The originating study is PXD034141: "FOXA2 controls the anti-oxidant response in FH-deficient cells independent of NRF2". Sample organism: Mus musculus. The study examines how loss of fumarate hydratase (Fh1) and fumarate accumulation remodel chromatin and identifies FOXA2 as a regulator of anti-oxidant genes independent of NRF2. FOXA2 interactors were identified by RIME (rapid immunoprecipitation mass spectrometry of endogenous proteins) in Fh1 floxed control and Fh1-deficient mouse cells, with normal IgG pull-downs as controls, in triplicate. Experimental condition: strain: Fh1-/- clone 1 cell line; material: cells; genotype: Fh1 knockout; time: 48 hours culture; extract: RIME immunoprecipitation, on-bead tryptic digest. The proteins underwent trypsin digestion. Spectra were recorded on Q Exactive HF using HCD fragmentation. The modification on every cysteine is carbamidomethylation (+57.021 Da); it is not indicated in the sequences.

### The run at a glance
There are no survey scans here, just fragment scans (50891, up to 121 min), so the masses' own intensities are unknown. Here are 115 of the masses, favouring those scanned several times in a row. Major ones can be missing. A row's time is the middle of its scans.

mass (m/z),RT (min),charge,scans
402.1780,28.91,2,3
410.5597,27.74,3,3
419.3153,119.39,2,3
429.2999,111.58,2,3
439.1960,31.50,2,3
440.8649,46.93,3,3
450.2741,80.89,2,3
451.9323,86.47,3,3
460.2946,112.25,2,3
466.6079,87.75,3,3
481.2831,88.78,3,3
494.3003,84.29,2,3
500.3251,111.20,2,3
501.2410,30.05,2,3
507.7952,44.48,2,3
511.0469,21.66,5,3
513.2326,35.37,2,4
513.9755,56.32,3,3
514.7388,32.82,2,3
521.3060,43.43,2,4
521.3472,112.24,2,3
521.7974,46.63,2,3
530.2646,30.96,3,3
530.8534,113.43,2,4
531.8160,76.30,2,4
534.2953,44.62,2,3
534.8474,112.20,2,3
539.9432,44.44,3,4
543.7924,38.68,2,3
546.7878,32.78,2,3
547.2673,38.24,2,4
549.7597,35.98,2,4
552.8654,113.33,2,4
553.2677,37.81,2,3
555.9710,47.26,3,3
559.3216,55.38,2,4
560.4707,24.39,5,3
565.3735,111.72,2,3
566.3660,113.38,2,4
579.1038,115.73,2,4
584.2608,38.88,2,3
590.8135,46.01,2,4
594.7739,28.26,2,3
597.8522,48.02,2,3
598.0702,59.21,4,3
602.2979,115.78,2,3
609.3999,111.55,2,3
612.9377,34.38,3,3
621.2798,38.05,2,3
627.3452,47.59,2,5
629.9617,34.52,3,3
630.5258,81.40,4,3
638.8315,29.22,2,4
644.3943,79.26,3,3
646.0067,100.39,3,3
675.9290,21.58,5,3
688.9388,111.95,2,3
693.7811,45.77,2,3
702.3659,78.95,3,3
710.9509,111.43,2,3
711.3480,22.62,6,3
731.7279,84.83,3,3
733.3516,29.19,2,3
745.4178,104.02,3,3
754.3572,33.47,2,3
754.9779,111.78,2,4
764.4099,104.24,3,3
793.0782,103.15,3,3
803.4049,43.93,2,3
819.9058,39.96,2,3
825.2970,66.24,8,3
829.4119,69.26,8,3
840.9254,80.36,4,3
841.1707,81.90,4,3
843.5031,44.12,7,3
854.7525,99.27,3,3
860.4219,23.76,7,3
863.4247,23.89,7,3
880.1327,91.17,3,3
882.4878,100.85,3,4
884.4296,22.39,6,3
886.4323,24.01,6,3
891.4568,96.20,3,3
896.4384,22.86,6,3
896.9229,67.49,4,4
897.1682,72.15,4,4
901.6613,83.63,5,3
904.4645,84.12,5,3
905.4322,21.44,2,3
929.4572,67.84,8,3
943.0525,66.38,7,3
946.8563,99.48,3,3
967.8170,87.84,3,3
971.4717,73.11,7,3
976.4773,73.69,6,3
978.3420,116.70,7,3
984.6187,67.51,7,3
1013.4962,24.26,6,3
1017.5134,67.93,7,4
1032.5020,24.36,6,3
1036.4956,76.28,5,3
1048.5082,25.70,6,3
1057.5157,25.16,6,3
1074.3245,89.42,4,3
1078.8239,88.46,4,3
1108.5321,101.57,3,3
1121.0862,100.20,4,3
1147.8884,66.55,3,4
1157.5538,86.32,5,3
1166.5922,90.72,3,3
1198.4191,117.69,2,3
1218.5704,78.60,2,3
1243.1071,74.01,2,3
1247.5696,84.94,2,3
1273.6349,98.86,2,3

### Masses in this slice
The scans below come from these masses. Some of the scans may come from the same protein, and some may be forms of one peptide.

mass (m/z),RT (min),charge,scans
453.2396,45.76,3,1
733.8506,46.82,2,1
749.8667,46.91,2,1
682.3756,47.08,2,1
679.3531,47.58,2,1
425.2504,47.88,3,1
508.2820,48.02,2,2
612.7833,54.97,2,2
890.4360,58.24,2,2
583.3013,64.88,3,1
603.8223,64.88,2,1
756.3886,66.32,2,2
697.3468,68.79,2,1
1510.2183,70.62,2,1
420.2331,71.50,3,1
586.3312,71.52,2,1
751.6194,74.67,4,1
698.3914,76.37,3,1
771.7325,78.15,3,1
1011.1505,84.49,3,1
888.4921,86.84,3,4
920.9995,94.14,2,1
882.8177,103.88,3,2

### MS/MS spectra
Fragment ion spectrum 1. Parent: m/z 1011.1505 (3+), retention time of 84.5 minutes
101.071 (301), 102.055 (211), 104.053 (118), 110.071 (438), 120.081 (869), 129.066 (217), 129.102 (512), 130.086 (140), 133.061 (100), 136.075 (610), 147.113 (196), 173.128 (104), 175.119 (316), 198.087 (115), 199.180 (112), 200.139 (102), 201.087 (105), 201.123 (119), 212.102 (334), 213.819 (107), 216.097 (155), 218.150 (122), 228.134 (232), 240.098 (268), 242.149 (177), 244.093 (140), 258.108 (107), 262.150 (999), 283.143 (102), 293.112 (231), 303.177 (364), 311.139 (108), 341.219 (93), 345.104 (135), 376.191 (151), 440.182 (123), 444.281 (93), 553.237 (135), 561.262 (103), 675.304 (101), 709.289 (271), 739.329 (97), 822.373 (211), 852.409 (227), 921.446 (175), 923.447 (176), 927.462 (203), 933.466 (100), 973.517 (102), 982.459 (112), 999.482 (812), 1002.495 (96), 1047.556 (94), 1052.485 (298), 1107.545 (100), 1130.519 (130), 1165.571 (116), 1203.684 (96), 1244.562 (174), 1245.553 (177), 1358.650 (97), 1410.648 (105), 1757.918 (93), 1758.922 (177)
Assignments: y1 +R (175.119), y2 +S (262.150), y3 +N (376.191), y6 +SMD (709.289), y7 +L (822.373), y8 +V (921.446), y10 +SV (1107.545), y13 +SDT (1410.648), b6 (739.329), b7 +L (852.409), b8 +A (923.447), b9 +E (1052.485), b10 +L (1165.571), y9-H2O (1002.495), a1 (102.055), Imm-Q (101.071), Imm-M (104.053), Imm-H (110.071)
Candidate sequences: {"[Formyl]-TLHETELAELQSQISDTSVVLSMDNSR": "weak"}

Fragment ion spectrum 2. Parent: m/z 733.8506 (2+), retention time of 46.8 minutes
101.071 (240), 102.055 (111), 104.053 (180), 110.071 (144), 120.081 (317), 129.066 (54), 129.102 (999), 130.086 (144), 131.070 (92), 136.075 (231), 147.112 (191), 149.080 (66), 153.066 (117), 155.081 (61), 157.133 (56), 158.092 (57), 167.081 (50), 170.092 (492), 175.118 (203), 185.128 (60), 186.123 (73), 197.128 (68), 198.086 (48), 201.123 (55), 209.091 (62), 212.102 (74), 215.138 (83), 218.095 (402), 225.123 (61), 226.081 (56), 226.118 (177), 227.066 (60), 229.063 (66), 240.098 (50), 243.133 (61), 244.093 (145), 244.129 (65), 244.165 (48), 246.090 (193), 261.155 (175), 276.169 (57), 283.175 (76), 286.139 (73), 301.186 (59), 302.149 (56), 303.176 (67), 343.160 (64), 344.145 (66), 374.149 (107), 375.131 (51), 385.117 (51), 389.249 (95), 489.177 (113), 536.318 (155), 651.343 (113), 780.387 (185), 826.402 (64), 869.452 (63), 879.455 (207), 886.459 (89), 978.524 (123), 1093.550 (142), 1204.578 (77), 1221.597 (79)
Assignments: y1 +K (147.112), y2 +N (261.155), y3 +K (389.249), y4 +F (536.318), y5 +D (651.343), y6 +E (780.387), y7 +V (879.455), y8 +V (978.524), y9 +D (1093.550), b2 +NM (246.090), b3 +Q (374.149), b4 +D (489.177), y1-H2O (129.102), y1-NH3 (130.086), y2-NH3 (244.129), y10-NH3 (1204.578), b2-NH3 (229.063), a2 (218.095), int QDV (343.160), int VED (344.145), int MQD (375.131), Imm-Q (101.071), Imm-E (102.055), Imm-M (104.053), Imm-F (120.081)
Candidate sequences: {"NMQDVVEDFKNK": "very strong"}

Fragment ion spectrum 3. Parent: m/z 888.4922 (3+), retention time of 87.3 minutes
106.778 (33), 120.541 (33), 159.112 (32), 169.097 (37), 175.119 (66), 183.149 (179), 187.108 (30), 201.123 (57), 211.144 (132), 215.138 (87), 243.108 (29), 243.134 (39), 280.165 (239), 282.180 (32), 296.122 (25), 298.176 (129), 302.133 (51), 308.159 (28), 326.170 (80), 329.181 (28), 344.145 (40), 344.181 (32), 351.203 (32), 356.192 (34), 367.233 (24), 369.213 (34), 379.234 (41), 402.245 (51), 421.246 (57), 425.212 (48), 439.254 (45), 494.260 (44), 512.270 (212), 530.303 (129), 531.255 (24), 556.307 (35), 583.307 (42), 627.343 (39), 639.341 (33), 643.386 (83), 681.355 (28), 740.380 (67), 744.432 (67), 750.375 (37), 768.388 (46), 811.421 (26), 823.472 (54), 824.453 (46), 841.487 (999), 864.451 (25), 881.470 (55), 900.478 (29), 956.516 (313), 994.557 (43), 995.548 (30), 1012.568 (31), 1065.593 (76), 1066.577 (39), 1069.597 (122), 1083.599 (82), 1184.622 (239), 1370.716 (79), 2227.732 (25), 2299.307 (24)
Assignments: y1 +R (175.119), y3 +QV (402.245), y4 +Q (530.303), y5 +I (643.386), y6 +T (744.432), y7 +P (841.487), y7(2+) (421.246), y8 +D (956.516), y9 +I (1069.597), y10 +D (1184.622), y12 +SV (1370.716), b2 +EI (243.134), b3 +T (344.181), b9 (1012.568), b10 +A (1083.599), y7-H2O (823.472), y7-NH3 (824.453), b3-H2O (326.170), b4-H2O (439.254), b6-H2O (681.355), b7-H2O (768.388), b8-H2O (881.470), b9-H2O (994.557), b9-NH3 (995.548), b10-H2O (1065.593), b10-NH3 (1066.577), a2 (215.138), int SV-CO (159.112), int AP (169.097), int PL-CO (183.149), int SV (187.108), int SL (201.123), int PL (211.144), int NQ (243.108), int PLS-H2O (280.165), int LAP (282.180), int PLS (298.176), int SVD (302.133), int TIN (329.181), int DID (344.145), int INQ (356.192), int APLS (369.213), int PLSVD (512.270)
Candidate sequences: {"EITINQSLLAPLSVDIDPTIQQVR": "very strong"}

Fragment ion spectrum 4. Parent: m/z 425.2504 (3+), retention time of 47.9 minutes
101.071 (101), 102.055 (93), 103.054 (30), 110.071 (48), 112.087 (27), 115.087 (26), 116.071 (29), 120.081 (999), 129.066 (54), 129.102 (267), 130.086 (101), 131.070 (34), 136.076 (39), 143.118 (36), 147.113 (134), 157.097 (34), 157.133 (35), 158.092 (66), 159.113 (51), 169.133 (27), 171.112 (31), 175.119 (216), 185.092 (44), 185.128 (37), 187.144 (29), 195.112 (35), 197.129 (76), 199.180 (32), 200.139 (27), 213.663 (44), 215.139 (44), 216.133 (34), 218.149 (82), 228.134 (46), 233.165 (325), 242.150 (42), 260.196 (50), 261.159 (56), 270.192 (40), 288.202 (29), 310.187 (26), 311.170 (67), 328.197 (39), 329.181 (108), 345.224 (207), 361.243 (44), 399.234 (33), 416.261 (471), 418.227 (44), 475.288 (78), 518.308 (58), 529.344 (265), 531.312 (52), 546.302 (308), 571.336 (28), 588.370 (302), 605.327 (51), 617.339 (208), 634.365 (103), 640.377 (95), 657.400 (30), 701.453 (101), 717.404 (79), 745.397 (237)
Assignments: y1 +R (175.119), y2 +L (288.202), y3 +G (345.224), y4 +A (416.261), y5 +I (529.344), y6 +Q (657.400), b2 +RI (270.192), b4 +FE (546.302), b5 +A (617.339), b6 +Q (745.397), y1-NH3 (158.092), y3-NH3 (328.197), y4-NH3 (399.234), y6-NH3 (640.377), a4 (518.308), a6 (717.404), int AG (129.066), int GL-CO (143.118), int IA-CO (157.133), int GL (171.112), int IA (185.128), int IF-CO (233.165), int QI (242.150), int IF (261.159), Imm-Q (101.071), Imm-E (102.055), Imm-R-NH3 (112.087), Imm-F (120.081)
Candidate sequences: {"RIFEAQIAGLR": "very strong"}

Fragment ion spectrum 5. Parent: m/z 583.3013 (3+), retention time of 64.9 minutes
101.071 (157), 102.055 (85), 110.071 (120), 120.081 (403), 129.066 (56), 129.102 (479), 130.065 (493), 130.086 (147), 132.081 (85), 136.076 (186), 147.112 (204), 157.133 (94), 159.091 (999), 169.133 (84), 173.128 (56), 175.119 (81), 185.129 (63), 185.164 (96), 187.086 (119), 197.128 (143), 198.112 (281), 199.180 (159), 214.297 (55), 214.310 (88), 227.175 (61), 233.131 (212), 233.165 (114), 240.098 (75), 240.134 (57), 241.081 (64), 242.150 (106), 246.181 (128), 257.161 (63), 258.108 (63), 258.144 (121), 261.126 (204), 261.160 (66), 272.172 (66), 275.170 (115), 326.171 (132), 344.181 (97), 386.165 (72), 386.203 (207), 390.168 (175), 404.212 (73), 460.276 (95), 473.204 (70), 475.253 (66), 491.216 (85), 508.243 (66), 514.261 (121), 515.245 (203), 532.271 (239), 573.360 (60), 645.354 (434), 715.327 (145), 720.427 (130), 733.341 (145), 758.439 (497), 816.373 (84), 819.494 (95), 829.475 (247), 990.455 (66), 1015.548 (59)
Assignments: y1 +K (147.112), y2 +Q (275.170), y3 +E (404.212), y4 +Q (532.271), y5 +L (645.354), y6 +L (758.439), y7 +A (829.475), y8 +W (1015.548), b2 +M[Oxidation]L (261.126), b3 +E (390.168), b4 +T (491.216), b5 +K[Glutaryl] (733.341), b7 +WA (990.455), y1-H2O (129.102), y1-NH3 (130.086), y2-H2O (257.161), y2-NH3 (258.144), y3-H2O (386.203), y4-H2O (514.261), y4-NH3 (515.245), b2-CH4SO (197.128), b3-CH4SO (326.171), b4-H2O (473.204), b5-H2O (715.327), a2 (233.131), int AL-CO (157.133), int AL (185.129), int LL-CO (199.180), int LL (227.175), int QE-H2O (240.098), int LQ (242.150), int QE (258.108), int TK[Glutaryl] (344.181), int QEQ (386.165), Imm-Q (101.071), Imm-E (102.055), Imm-W (159.091)
Candidate sequences: {"M[Oxidation]LETK[Glutaryl]WALLQEQK": "strong"}

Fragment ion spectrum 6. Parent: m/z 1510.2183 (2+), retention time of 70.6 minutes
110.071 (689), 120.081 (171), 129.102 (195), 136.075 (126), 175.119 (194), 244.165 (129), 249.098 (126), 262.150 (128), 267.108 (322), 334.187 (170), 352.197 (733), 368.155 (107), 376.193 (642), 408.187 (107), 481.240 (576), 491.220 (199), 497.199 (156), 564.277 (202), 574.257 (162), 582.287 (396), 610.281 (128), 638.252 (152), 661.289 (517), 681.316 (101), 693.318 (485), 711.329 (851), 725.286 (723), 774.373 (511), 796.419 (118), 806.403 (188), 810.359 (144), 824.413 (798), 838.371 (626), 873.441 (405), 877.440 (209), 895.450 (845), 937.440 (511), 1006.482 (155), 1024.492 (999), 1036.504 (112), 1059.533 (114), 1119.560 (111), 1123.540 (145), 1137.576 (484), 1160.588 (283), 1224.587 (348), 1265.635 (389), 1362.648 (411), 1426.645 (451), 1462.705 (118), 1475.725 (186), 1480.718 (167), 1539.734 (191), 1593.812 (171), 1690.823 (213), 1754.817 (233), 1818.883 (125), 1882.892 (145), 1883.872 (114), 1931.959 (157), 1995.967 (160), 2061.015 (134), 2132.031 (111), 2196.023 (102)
Assignments: y1 +R (175.119), y2 +S (262.150), y3 +N (376.193), y4 +D (491.220), y5 +M[Oxidation] (638.252), y6 +S (725.286), y7 +L (838.371), y8 +V (937.440), y9 +V (1036.504), y10 +S (1123.540), y11 +T (1224.587), y13 +SD (1426.645), y14 +I (1539.734), y16 +SQ (1754.817), y17 +Q (1882.892), y18 +L (1995.967), y20 +AE (2196.023), b3 +TLH (352.197), b4 +E (481.240), b5 +T (582.287), b6 +E (711.329), b7 +L (824.413), b8 +A (895.450), b9 +E (1024.492), b10 +L (1137.576), b11 +Q (1265.635), b13 +SQ (1480.718), b14 +I (1593.812), y5-CH4SO (574.257), y6-CH4SO (661.289), y7-CH4SO (774.373), y8-CH4SO (873.441), y11-CH4SO (1160.588), y13-CH4SO (1362.648), y14-CH4SO (1475.725), y16-CH4SO (1690.823), y17-CH4SO (1818.883), y18-CH4SO (1931.959), y19-CH4SO (2061.015), y20-CH4SO (2132.031), b3-H2O (334.187), b5-H2O (564.277), b6-H2O (693.318), b7-H2O (806.403), b8-H2O (877.440), b9-H2O (1006.482), b10-H2O (1119.560), b13-H2O (1462.705), a7 (796.419), int HE-H2O (249.098), int HE (267.108), int HET (368.155), int HETE (497.199), Imm-H (110.071)
Candidate sequences: {"TLHETELAELQSQISDTSVVLSM[Oxidation]DNSR": "strong"}

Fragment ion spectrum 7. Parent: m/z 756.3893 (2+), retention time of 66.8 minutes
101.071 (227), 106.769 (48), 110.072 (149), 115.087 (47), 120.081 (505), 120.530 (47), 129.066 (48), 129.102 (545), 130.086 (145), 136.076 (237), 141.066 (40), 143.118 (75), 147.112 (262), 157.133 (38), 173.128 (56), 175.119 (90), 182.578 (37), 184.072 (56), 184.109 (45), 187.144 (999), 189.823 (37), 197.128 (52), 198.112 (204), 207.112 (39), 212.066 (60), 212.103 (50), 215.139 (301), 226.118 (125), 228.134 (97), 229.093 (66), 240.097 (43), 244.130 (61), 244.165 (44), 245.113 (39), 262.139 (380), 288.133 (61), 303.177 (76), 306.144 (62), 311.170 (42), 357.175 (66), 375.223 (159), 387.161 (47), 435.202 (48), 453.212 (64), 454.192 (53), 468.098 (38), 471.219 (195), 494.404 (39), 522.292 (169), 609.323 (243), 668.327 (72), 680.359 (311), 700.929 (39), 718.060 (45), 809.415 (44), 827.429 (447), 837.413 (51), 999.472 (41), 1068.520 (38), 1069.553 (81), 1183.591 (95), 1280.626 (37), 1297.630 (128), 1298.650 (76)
Assignments: y1 +K (147.112), y2 +D (262.139), y3 +I (375.223), y4 +F (522.292), y5 +S (609.323), y6 +A (680.359), y7 +F (827.429), y8 +K[Glutaryl] (1069.553), y9 +N (1183.591), y10 +N (1297.630), b2 +TL (215.139), y1-H2O (129.102), y1-NH3 (130.086), y2-H2O (244.130), y2-NH3 (245.113), y7-H2O (809.415), b2-H2O (197.128), b3-H2O (311.170), b5-NH3 (668.327), a2 (187.144), int LN (228.134), int NN (229.093), int FAS-H2O (288.133), int FAS (306.144), int NK[Glutaryl] (357.175), int FASF (453.212), int NNK[Glutaryl] (471.219), Imm-F (120.081)
Candidate sequences: {"TLNNK[Glutaryl]FASFIDK": "strong"}

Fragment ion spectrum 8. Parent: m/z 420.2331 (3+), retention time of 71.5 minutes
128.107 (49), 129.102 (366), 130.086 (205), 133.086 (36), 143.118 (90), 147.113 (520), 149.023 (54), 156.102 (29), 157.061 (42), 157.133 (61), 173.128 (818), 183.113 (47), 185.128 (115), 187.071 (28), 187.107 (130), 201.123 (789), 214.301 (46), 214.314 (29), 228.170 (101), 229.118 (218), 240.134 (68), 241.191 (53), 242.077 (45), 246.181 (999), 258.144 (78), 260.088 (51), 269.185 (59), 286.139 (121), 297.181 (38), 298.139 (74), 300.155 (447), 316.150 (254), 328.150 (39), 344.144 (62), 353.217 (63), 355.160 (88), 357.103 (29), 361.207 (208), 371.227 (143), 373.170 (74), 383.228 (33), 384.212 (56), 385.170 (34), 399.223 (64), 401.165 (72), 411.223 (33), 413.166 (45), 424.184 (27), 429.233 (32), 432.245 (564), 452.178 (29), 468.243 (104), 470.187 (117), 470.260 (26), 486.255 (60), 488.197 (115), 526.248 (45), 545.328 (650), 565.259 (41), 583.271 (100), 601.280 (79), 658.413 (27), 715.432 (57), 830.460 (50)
Assignments: y1 +K (147.113), y2 +V (246.181), y3 +D (361.207), y4 +A (432.245), y5 +I (545.328), y6 +I (658.413), y7 +G (715.432), y8 +D (830.460), b2 +SL (201.123), b3 +D (316.150), b4 +L (429.233), b6 +DG (601.280), y1-H2O (129.102), y1-NH3 (130.086), y2-H2O (228.170), b2-H2O (183.113), b3-H2O (298.139), b4-H2O (411.223), b5-H2O (526.248), b6-H2O (583.271), a2 (173.128), int IA-CO (157.133), int IA (185.128), int AD (187.071), int LD (229.118), int LDG (286.139), int IAD (300.155), int DLD (344.144), int LDGI (399.223), int DLDG (401.165)
Candidate sequences: {"SLDLDGIIADVK": "very strong"}

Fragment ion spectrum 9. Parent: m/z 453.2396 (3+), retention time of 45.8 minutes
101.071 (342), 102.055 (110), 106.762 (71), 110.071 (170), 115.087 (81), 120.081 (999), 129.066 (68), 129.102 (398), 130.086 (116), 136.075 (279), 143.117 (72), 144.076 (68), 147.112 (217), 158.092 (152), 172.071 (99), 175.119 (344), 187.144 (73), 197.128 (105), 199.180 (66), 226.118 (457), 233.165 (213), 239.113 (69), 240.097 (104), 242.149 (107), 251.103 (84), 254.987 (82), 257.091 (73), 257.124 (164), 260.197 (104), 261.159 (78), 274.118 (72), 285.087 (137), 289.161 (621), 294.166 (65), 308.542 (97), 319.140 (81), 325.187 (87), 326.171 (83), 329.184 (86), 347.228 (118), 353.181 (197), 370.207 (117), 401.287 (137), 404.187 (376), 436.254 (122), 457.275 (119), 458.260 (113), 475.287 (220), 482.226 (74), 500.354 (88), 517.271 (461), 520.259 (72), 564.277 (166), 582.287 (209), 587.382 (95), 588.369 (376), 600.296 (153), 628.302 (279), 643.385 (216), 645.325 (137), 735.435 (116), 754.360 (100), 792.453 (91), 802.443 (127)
Assignments: y1 +R (175.119), y3 +GG (289.161), y4 +D (404.187), y5 +L (517.271), y6 +Q (645.325), b2 +QQ (257.124), b3 +L (370.207), b5 +ET (600.296), y1-NH3 (158.092), y6-NH3 (628.302), b2-H2O (239.113), b2-NH3 (240.097), b3-NH3 (353.181), b4-NH3 (482.226), b5-H2O (582.287), a1 (101.071), Imm-E (102.055)
Candidate sequences: {"QQLETLQLDGGR": "very strong"}
Probable co-eluting peptide: NGFIQSLK/2 at m/z 453.76, with y1 (147.112), b2 (172.071), y2 (260.197), b3 (319.140), y3 (347.228), y4 (475.287), y5 (588.369), y6 (735.435), y7 (792.453)

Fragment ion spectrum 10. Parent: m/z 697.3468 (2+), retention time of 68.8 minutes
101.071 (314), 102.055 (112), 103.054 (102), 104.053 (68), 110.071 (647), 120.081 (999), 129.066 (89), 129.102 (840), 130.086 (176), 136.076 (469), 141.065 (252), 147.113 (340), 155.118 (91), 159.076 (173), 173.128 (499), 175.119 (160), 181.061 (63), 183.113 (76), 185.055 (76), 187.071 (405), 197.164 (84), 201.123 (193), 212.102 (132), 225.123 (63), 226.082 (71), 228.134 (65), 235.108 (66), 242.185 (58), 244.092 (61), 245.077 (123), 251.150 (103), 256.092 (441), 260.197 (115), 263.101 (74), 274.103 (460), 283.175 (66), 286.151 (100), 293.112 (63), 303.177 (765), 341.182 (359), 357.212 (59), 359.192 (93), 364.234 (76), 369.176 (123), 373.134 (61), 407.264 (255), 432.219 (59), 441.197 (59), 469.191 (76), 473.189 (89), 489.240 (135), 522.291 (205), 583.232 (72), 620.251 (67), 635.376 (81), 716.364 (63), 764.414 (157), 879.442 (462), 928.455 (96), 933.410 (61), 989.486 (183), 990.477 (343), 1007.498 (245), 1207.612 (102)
Assignments: y1 +K (147.113), y2 +L (260.197), y3 +F (407.264), y4 +N[Deamidated] (522.291), y5 +I (635.376), y6 +E (764.414), y7 +D (879.442), y8 +Q (1007.498), y10 +SL (1207.612), b2 +AD (187.071), b3 +S (274.103), y1-H2O (129.102), y1-NH3 (130.086), y2-H2O (242.185), y8-H2O (989.486), y8-NH3 (990.477), b3-H2O (256.092), b4-H2O (369.176), a2 (159.076), int SL-CO (173.128), int SL-H2O (183.113), int SL (201.123), int N[Deamidated]F-CO (235.108), int QD (244.092), int DE (245.077), int N[Deamidated]F (263.101), int QDE (373.134), int DEIN[Deamidated] (473.189), Imm-Q (101.071), Imm-E (102.055), Imm-F (120.081)
Candidate sequences: {"ADSLQDEIN[Deamidated]FLK": "very strong"}

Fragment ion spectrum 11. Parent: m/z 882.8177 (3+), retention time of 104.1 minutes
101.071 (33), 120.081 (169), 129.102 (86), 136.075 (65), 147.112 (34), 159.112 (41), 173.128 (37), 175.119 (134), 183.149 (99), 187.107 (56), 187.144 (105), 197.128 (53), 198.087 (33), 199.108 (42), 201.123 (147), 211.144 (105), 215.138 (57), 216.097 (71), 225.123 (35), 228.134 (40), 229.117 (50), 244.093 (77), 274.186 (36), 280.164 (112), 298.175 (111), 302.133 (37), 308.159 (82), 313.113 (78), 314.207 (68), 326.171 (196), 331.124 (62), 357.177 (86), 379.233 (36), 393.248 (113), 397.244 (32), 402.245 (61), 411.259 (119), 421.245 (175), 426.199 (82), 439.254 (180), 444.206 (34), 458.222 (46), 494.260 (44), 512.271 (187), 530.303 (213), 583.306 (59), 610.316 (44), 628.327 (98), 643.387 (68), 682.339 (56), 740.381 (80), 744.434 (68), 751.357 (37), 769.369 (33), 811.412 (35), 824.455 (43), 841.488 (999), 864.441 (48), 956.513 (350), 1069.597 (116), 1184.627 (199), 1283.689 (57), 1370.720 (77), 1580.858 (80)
Compared with scan 3, this peptide measures about 17.02 Da lighter. Shared peaks include scan 3's y5, y6, y7, y7(2+), y8, y9, y10 and y12.
Assignments: y1 +R (175.119), y2 +V (274.186), y3 +Q (402.245), y4 +Q (530.303), y5 +I (643.387), y6 +T (744.434), y7 +P (841.488), y7(2+) (421.245), y8 +D (956.513), y9 +I (1069.597), y10 +D (1184.627), y11 +V (1283.689), y12 +S (1370.720), y14 +PL (1580.858), b6 (682.339), b7 +S (769.369), y7-NH3 (824.455), b2-H2O (225.123), b3-H2O (326.171), b4-H2O (439.254), b7-H2O (751.357), b8-H2O (864.441), a2 (215.138), int SV-CO (159.112), int SL-CO (173.128), int PL-CO (183.149), int SV (187.107), int QS-H2O (198.087), int PT (199.108), int SL (201.123), int PL (211.144), int QS (216.097), int QV (228.134), int DI (229.117), int PLS-H2O (280.164), int PLS (298.175), int SVD (302.133), int N[Ammonia-loss]QS (313.113), int SLL (314.207), int PLSV (397.244), int IN[Ammonia-loss]QS (426.199), int PLSVD (512.271), Imm-Q (101.071)
Candidate sequences: {"EITIN[Ammonia-loss]QSLLAPLSVDIDPTIQQVR": "weak", "EITINQ[Ammonia-loss]SLLAPLSVDIDPTIQQVR": "very weak"}
Positional isomers that this scan does not fully resolve.

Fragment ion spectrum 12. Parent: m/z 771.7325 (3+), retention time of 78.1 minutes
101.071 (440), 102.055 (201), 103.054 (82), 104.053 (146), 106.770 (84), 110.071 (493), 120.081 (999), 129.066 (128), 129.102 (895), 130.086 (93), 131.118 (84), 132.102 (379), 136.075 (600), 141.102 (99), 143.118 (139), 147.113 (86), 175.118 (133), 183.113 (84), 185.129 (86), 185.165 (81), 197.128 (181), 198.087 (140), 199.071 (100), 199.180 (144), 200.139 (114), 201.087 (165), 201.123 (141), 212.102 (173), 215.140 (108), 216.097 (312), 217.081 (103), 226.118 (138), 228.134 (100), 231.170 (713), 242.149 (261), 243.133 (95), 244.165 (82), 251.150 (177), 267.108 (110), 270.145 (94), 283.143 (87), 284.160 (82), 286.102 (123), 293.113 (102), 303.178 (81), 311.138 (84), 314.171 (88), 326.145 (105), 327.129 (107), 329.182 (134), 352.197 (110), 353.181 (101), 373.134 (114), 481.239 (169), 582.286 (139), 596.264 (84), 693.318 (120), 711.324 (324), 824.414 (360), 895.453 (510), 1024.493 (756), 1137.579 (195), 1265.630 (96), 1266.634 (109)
Compared with scan 6, this peptide measures about 706.25 Da lighter. The peaks in common include scan 6's b4, b5, b6, b7, b8, b9, b10 and b11.
Assignments: y1 +L (132.102), y2 +V (231.170), b2 +TL (215.140), b3 +H (352.197), b4 +E (481.239), b5 +T (582.286), b6 +E (711.324), b7 +L (824.414), b8 +A (895.453), b9 +E (1024.493), b10 +L (1137.579), b11 +Q (1265.630), b2-H2O (197.128), b6-H2O (693.318), int ELA (314.171), int LQS (329.182), Imm-Q (101.071), Imm-E (102.055), Imm-H (110.071), b11 13C (1266.634)
Candidate sequences: {"TLHETELAELQSQISDTSVVL": "very strong"}

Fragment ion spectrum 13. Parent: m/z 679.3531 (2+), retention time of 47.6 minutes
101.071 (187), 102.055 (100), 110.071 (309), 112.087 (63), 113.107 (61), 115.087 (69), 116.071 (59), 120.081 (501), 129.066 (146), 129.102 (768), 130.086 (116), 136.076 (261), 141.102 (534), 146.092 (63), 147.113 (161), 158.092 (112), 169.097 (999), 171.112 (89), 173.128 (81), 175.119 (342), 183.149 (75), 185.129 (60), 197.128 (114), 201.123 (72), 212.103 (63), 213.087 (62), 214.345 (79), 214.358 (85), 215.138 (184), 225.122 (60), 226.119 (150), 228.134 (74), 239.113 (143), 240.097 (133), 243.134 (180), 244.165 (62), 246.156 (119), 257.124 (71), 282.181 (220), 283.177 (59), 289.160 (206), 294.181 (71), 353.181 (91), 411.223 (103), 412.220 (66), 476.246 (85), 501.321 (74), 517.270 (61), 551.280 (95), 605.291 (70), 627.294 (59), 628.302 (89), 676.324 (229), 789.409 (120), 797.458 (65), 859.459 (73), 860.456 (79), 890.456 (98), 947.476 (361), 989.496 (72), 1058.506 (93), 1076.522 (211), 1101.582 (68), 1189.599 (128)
The same neutral mass as scan 9, at another charge, but 2 min later. Recurring here: that scan's b2, y1, y3 and y5.
Assignments: y1 +R (175.119), y3 +GG (289.160), y5 +LD (517.270), y8 +TLQ (859.459), y10 +LE (1101.582), b2 +QQ (257.124), y1-NH3 (158.092), y6-NH3 (628.302), b2-H2O (239.113), b2-NH3 (240.097), b3-NH3 (353.181), a1 (101.071), Imm-E (102.055), Imm-R-NH3 (112.087), y8 13C (860.456)
Candidate sequences: {"QQLETLQLDGGR": "strong"}

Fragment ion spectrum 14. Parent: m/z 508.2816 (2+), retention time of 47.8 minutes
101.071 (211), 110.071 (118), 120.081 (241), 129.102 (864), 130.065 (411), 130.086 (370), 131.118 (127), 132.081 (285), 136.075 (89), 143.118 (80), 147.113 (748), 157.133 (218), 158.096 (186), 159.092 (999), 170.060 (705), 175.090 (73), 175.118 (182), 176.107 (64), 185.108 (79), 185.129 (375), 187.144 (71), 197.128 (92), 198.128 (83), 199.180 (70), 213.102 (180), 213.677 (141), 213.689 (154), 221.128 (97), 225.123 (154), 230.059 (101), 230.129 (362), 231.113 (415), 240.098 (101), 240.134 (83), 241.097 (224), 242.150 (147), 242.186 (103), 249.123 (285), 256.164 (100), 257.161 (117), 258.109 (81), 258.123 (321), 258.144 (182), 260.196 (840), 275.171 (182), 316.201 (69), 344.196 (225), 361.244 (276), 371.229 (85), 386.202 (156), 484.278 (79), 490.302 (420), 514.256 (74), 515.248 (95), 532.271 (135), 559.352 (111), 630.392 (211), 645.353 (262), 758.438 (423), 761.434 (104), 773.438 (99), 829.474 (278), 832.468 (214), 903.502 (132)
Compared with scan 5, the neutral mass is about 732.33 Da lighter. Recurring here: scan 5's y1, y2, y4, y5, y6 and y7. Moved by the same mass: scan 5's b7 to 258.123 (b2 here).
Assignments: y1 +K (147.113), y2 +Q (275.171), y4 +QE (532.271), y5 +L (645.353), y6 +L (758.438), y7 +A (829.474), b2 +WA (258.123), y1-H2O (129.102), y1-NH3 (130.086), y2-H2O (257.161), y2-NH3 (258.144), y3-H2O (386.202), y4-H2O (514.256), y4-NH3 (515.248), a2 (230.129), int LLQE (484.278), Imm-Q (101.071), Imm-W (159.092)
Candidate sequences: {"WALLQEQK": "very strong"}
Probable co-eluting peptide: LAAMATLVAR/2 at m/z 508.80, with y1 (175.118), b2 (185.129), b3 (256.164), y5 (559.352), y6 (630.392), y7 (761.434), y8 (832.468), y9 (903.502)

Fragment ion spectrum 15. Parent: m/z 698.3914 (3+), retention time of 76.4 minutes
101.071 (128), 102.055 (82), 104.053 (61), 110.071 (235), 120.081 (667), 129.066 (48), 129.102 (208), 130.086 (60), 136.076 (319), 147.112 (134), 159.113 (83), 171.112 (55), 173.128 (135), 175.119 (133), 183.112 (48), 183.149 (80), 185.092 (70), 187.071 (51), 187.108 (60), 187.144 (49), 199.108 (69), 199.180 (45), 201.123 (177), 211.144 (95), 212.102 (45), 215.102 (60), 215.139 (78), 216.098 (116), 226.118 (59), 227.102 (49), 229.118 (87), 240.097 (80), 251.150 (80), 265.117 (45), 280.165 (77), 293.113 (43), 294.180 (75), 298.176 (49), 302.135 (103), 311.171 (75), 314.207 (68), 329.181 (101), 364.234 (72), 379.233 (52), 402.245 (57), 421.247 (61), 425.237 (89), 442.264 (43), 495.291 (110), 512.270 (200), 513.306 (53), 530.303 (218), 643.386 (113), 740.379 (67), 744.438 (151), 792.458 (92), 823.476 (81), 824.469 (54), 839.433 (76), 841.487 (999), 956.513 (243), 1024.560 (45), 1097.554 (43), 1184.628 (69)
Against scan 3, the neutral mass is about 570.30 Da lighter. Shared peaks include scan 3's y3, y4, y5, y6, y7, y7(2+), y8 and y10. Moved by the same mass: that scan's b9 to 442.264 (b4 here), b10 to 513.306 (b5 here).
Assignments: y1 +R (175.119), y3 +QV (402.245), y4 +Q (530.303), y5 +I (643.386), y6 +T (744.438), y7 +P (841.487), y7(2+) (421.247), y8 +D (956.513), y10 +DI (1184.628), b2 +QS (216.098), b3 +L (329.181), b4 +L (442.264), b5 +A (513.306), b10 (1024.560), y7-H2O (823.476), y7-NH3 (824.469), b3-H2O (311.171), b4-NH3 (425.237), b5-H2O (495.291), b8-H2O (792.458), a1 (101.071), int SV-CO (159.113), int PT-CO (171.112), int SL-CO (173.128), int SL-H2O (183.112), int PL-CO (183.149), int SV (187.108), int TI-CO (187.144), int PT (199.108), int SL (201.123), int PL (211.144), int VD (215.102), int TI (215.139), int DI (229.118), int PLS-H2O (280.165), int PLS (298.176), int SVD (302.135), int SLL (314.207), int PLSVD (512.270)
Candidate sequences: {"QSLLAPLSVDIDPTIQQVR": "very strong"}

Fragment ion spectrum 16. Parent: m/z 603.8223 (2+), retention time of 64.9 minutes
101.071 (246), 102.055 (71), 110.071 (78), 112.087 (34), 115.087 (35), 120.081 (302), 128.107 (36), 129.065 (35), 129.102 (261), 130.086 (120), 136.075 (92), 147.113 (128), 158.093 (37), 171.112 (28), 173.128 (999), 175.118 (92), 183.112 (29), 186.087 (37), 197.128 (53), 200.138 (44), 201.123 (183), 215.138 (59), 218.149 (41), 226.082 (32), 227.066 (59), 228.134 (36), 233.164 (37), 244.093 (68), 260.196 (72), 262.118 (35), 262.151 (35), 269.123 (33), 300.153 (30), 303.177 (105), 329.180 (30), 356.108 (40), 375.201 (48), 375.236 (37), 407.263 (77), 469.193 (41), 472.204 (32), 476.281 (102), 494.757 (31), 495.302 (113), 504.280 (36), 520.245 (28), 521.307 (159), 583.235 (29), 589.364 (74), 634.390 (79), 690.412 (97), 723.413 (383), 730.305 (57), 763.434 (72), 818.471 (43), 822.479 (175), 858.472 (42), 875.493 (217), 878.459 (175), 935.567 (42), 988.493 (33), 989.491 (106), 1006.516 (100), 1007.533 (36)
Against scan 10, this peptide measures about 187.05 Da lighter. Recurring here: that scan's y1, y2 and y3.
Assignments: y1 +K (147.113), y2 +L (260.196), y3 +F (407.263), y4 +N (521.307), y5 +I (634.390), y6 +E (763.434), y7 +D (878.459), y8 +Q (1006.516), b2 +SL (201.123), b3 +Q (329.180), y1-H2O (129.102), y1-NH3 (130.086), y4-NH3 (504.280), y8-NH3 (989.491), y8-H2O(2+) (494.757), b2-H2O (183.112), a2 (173.128), int IN-CO (200.138), int IN (228.134), int QD (244.093), int NF (262.118), int INF (375.201), int DEIN (472.204), Imm-Q (101.071), Imm-E (102.055), Imm-F (120.081)
Candidate sequences: {"SLQDEINFLK": "very strong"}

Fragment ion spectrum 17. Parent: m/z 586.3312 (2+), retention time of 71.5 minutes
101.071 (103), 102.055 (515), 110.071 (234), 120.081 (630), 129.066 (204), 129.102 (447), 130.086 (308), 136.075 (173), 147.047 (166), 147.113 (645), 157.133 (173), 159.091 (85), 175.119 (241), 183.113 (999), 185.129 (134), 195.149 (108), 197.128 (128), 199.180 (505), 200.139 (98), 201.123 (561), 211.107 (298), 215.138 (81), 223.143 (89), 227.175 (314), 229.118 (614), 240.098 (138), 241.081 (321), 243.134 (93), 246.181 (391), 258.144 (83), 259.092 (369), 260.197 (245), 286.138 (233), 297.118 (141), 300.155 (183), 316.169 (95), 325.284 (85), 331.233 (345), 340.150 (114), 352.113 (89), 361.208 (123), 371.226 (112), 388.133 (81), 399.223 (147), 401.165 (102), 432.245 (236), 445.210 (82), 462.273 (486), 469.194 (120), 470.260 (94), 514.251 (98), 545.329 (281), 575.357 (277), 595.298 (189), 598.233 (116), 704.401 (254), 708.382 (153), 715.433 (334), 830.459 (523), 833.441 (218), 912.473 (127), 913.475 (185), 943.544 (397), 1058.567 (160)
Against scan 8, the neutral mass is about 87.03 Da lighter. The peaks in common include scan 8's y1, y2, y3, y4, y5, y7 and y8. Moved by the same mass: that scan's b3 to 229.118 (b2 here), b6 to 514.251 (b5 here).
Assignments: y1 +K (147.113), y2 +V (246.181), y3 +D (361.208), y4 +A (432.245), y5 +I (545.329), y7 +GI (715.433), y8 +D (830.459), y9 +L (943.544), y10 +D (1058.567), b2 +LD (229.118), b5 +LDG (514.251), y1-H2O (129.102), y1-NH3 (130.086), b2-H2O (211.107), a2 (201.123), int LDG (286.138), int IAD (300.155), int LDGI (399.223), int DLDG (401.165)
Candidate sequences: {"LDLDGIIADVK": "very strong"}

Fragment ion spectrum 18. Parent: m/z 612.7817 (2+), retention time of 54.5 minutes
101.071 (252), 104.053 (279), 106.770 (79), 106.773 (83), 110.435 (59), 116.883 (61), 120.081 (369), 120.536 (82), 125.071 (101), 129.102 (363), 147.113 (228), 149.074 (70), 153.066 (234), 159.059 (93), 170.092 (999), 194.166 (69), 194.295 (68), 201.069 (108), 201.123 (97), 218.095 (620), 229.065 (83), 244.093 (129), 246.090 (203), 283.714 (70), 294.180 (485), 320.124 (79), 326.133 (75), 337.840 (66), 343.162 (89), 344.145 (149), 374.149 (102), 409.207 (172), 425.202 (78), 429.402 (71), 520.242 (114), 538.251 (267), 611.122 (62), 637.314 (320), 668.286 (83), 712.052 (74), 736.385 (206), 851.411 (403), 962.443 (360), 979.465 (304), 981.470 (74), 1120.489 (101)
Compared with scan 2, this peptide measures about 242.14 Da lighter. Shared peaks include scan 2's b2, b3 and y1. Shifted by that mass: that scan's y4 to 294.180 (y2 here), y5 to 409.207 (y3 here), y6 to 538.251 (y4 here), y7 to 637.314 (y5 here), y8 to 736.385 (y6 here).
Assignments: y1 +K (147.113), y2 +F (294.180), y3 +D (409.207), y4 +E (538.251), y5 +V (637.314), y6 +V (736.385), y7 +D (851.411), y8 +Q (979.465), b2 +NM (246.090), b3 +Q (374.149), y1-H2O (129.102), y4-H2O (520.242), y8-NH3 (962.443), b2-NH3 (229.065), a2 (218.095), int QD (244.093), int VED-H2O (326.133), int QDV (343.162), int VED (344.145), Imm-Q (101.071), Imm-M (104.053), Imm-F (120.081)
Candidate sequences: {"NMQDVVEDFK": "very strong"}

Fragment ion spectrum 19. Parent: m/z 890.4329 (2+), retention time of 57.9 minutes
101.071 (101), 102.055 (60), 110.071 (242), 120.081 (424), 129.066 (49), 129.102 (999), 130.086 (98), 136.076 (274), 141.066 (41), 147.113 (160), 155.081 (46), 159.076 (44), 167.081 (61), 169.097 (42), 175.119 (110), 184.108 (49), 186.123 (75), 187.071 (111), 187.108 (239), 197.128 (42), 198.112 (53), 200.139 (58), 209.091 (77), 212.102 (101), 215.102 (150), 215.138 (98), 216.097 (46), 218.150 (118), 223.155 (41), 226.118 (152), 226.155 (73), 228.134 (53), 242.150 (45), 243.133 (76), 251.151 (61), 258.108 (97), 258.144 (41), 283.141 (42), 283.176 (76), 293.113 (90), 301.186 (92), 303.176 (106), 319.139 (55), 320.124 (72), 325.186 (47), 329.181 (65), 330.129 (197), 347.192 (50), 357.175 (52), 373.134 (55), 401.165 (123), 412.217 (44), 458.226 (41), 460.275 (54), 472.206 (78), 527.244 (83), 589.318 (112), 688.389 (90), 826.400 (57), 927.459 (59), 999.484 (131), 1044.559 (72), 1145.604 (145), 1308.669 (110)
Assignments: y1 +K (147.113), y2 +A (218.150), y3 +E (347.192), y4 +L (460.275), y5 +E (589.318), y6 +V (688.389), y8 +NK[Glutaryl] (1044.559), y9 +T (1145.604), y10 +Y (1308.669), b2 +DV (215.102), b3 +D (330.129), b4 +A (401.165), b5 +A (472.206), y1-H2O (129.102), y1-NH3 (130.086), y2-H2O (200.139), y3-H2O (329.181), a2 (187.108), int DAA (258.108), int VDAA (357.175), int TNK[Glutaryl] (458.226), Imm-E (102.055), Imm-Y (136.076)
Candidate sequences: {"DVDAAYTNK[Glutaryl]VELEAK": "strong"}

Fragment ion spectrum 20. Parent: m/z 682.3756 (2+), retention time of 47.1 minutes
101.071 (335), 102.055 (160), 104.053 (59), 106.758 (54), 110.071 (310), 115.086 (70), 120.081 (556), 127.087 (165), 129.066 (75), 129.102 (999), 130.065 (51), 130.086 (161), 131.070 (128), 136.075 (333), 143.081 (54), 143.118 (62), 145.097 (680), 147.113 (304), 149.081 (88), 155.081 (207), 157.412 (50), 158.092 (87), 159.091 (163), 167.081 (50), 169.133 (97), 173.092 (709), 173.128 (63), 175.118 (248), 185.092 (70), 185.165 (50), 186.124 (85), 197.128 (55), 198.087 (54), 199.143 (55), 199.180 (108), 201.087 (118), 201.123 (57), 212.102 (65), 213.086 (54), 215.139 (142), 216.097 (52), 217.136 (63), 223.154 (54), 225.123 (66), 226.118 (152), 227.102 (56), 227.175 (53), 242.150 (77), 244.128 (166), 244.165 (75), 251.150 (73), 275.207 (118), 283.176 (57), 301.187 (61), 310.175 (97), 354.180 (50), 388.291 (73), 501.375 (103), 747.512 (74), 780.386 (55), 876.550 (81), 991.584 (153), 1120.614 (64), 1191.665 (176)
Assignments: y1 +K (147.113), y2 +K (275.207), y3 +L (388.291), y4 +L (501.375), y6 +FV (747.512), y7 +E (876.550), y8 +N[Deamidated] (991.584), y9 +E (1120.614), y10 +A (1191.665), b2 +TA (173.092), b3 +A (244.128), y1-H2O (129.102), y1-NH3 (130.086), b2-H2O (155.081), b3-H2O (226.118), a2 (145.097), int AA-CO (115.086), int AA (143.081), int LL-CO (199.180), int AE (201.087), int LL (227.175), Imm-E (102.055), Imm-F (120.081)
Candidate sequences: {"TAAEN[Deamidated]EFVLLKK": "very strong"}

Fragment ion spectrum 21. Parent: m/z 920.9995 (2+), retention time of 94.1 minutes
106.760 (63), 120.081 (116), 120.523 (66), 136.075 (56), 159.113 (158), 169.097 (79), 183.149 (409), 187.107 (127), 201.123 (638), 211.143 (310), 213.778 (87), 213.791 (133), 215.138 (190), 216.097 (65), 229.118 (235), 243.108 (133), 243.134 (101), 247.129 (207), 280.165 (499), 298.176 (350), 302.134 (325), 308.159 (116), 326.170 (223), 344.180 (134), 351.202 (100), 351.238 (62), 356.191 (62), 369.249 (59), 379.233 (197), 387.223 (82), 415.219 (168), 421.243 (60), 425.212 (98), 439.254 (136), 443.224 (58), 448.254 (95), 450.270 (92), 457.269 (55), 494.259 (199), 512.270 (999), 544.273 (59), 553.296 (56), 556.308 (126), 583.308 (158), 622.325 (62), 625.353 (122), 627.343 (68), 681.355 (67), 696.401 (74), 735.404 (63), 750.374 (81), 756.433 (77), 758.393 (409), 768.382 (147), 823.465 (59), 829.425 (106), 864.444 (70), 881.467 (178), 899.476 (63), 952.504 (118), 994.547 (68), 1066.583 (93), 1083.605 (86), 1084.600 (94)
Against scan 3, the neutral mass is about 822.47 Da lighter. Shared peaks include that scan's b2, b3 and b10. Shifted by that mass: scan 3's y9 to 247.129 (y2 here).
Assignments: y2 +ID (247.129), y7 (758.393), y8 +A (829.425), b2 +EI (243.134), b3 +T (344.180), b4 +I (457.269), b8 (899.476), b10 +LA (1083.605), y2-H2O (229.118), b3-H2O (326.170), b4-H2O (439.254), b5-H2O (553.296), b6-H2O (681.355), b7-H2O (768.382), b8-H2O (881.467), b9-H2O (994.547), b10-NH3 (1066.583), a2 (215.138), int PLS-H2O (280.165), int PLS (298.176), int SVD (302.134), int INQ (356.191), int LSVD (415.219), int INQS (443.224), int PLSVD (512.270), int PLSVDI (625.353), b10 13C (1084.600)
Candidate sequences: {"EITINQSLLAPLSVDID": "strong"}

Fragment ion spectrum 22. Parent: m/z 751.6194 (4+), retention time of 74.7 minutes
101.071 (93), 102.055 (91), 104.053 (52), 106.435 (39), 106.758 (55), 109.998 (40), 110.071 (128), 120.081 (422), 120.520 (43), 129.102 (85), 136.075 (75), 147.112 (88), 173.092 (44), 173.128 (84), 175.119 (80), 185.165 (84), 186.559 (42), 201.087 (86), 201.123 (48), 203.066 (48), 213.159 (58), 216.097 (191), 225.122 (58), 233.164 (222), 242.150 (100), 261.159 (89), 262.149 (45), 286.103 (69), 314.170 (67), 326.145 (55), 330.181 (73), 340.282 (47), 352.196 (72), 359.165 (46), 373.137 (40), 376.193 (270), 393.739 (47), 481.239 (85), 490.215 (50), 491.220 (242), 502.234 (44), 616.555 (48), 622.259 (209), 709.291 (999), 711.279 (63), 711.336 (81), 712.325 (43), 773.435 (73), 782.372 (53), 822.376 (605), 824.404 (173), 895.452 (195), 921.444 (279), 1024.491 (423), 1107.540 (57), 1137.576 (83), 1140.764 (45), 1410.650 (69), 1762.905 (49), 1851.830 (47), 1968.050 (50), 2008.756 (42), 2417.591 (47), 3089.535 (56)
Compared with scan 6, this peptide measures about 15.97 Da lighter. The peaks in common include that scan's b6, b8, b9, b10, y1, y2, y3 and y4. Shifted by that mass: scan 6's y13 to 1410.650.
Assignments: y1 +R (175.119), y2 +S (262.149), y3 +N (376.193), y4 +D (491.220), y5 +M (622.259), y6 +S (709.291), y7 +L (822.376), y8 +V (921.444), y10 +SV (1107.540), y13 +SDT (1410.650), b3 +TLH (352.196), b4 +E (481.239), b6 +TE (711.336), b8 +LA (895.452), b9 +E (1024.491), b10 +L (1137.576), y3-NH3 (359.165), int AE-CO (173.092), int IS-CO (173.128), int VL-CO (185.165), int AE (201.087), int IS (201.123), int SD (203.066), int VL (213.159), int QS (216.097), int LQ (242.150), int ELA (314.170), Imm-Q (101.071), Imm-E (102.055), Imm-M (104.053), Imm-H (110.071)
Candidate sequences: {"TLHETELAELQSQISDTSVVLSMDNSR": "very strong"}

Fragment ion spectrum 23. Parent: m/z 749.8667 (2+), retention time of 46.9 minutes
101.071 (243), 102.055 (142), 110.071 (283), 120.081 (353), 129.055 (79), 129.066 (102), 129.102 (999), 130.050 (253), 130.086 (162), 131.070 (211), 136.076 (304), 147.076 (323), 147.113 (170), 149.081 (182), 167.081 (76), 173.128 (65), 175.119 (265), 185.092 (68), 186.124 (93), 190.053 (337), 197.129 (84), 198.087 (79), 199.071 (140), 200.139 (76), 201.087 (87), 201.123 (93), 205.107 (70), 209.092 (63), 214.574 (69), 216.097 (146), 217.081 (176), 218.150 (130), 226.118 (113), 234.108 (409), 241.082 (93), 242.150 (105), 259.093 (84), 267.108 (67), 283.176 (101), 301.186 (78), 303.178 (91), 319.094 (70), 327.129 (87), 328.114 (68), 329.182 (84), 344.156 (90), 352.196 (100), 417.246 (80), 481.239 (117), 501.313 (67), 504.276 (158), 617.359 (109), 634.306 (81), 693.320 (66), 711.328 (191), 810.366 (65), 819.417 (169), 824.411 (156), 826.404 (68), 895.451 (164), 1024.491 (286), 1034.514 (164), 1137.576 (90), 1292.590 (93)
Compared with scan 12, this peptide measures about 814.46 Da lighter. Recurring here: scan 12's b3, b4, b6, b7, b8, b9 and b10.
Assignments: y1 +Q (147.076), y2 +S (234.108), b3 +TLH (352.196), b4 +E (481.239), b6 +TE (711.328), b7 +L (824.411), b8 +A (895.451), b9 +E (1024.491), b10 +L (1137.576), y1-H2O (129.066), y1-NH3 (130.050), y2-H2O (216.097), y2-NH3 (217.081), y3-H2O (344.156), b2-H2O (197.129), b6-H2O (693.320), int LQS (329.182), Imm-Q (101.071), Imm-E (102.055), Imm-H (110.071)
Candidate sequences: {"TLHETELAELQSQ": "very strong"}

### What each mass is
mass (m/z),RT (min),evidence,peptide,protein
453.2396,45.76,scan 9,QQLETLQLDGGR,Krt7 (or a close relative)
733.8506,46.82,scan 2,NMQDVVEDFKNK,Krt7 (or a close relative)
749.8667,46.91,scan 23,TLHETELAELQSQ,Krt7 (or a close relative)
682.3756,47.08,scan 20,TAAEN[Deamidated]EFVLLKK,Krt7 (or a close relative)
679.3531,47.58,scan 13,QQLETLQLDGGR,Krt7 (or a close relative)
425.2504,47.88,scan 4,RIFEAQIAGLR,Krt7 (or a close relative)
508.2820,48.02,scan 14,WALLQEQK,Krt7 (or a close relative)
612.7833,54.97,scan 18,NMQDVVEDFK,Krt7 (or a close relative)
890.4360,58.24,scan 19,DVDAAYTNK[Glutaryl]VELEAK,Krt7 (or a close relative)
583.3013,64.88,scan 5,M[Oxidation]LETK[Glutaryl]WALLQEQK,Krt7 (or a close relative)
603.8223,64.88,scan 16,SLQDEINFLK,Krt7 (or a close relative)
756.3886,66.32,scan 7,TLNNK[Glutaryl]FASFIDK,Krt7 (or a close relative)
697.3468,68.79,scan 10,ADSLQDEIN[Deamidated]FLK,Krt7 (or a close relative)
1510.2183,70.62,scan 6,TLHETELAELQSQISDTSVVLSM[Oxidation]DNSR,Krt7 (or a close relative)
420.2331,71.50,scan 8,SLDLDGIIADVK,Krt7 (or a close relative)
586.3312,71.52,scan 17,LDLDGIIADVK,Krt7 (or a close relative)
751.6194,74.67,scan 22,TLHETELAELQSQISDTSVVLSMDNSR,Krt7 (or a close relative)
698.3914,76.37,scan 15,QSLLAPLSVDIDPTIQQVR,Krt7 (or a close relative)
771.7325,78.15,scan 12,TLHETELAELQSQISDTSVVL,Krt7 (or a close relative)
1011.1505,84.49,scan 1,[Formyl]-TLHETELAELQSQISDTSVVLSMDNSR (uncertain),"Krt7 (or a close relative), if the peptide is right"
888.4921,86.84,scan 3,EITINQSLLAPLSVDIDPTIQQVR,Krt7 (or a close relative)
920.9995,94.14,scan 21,EITINQSLLAPLSVDID,Krt7 (or a close relative)
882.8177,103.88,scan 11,EITIN[Ammonia-loss]QSLLAPLSVDIDPTIQQVR (uncertain),"Krt7 (or a close relative), if the peptide is right"

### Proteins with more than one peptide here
- Scans 2, 3, 4, 5, 6, 7, 8, 9, 10, 12, 13, 14, 15, 16, 17, 18, 19, 20, 21, 22 and 23: 19 peptides of Keratin, type II cytoskeletal 7 (Krt7, Q9DCV7). These scans cover residues 59-82, 91-102, 112-124, 133-155, 162-173 and 182-259 of its 457 residues. 2 of the peptides could also come from a close relative. Scans 1 and 11 may belong here too.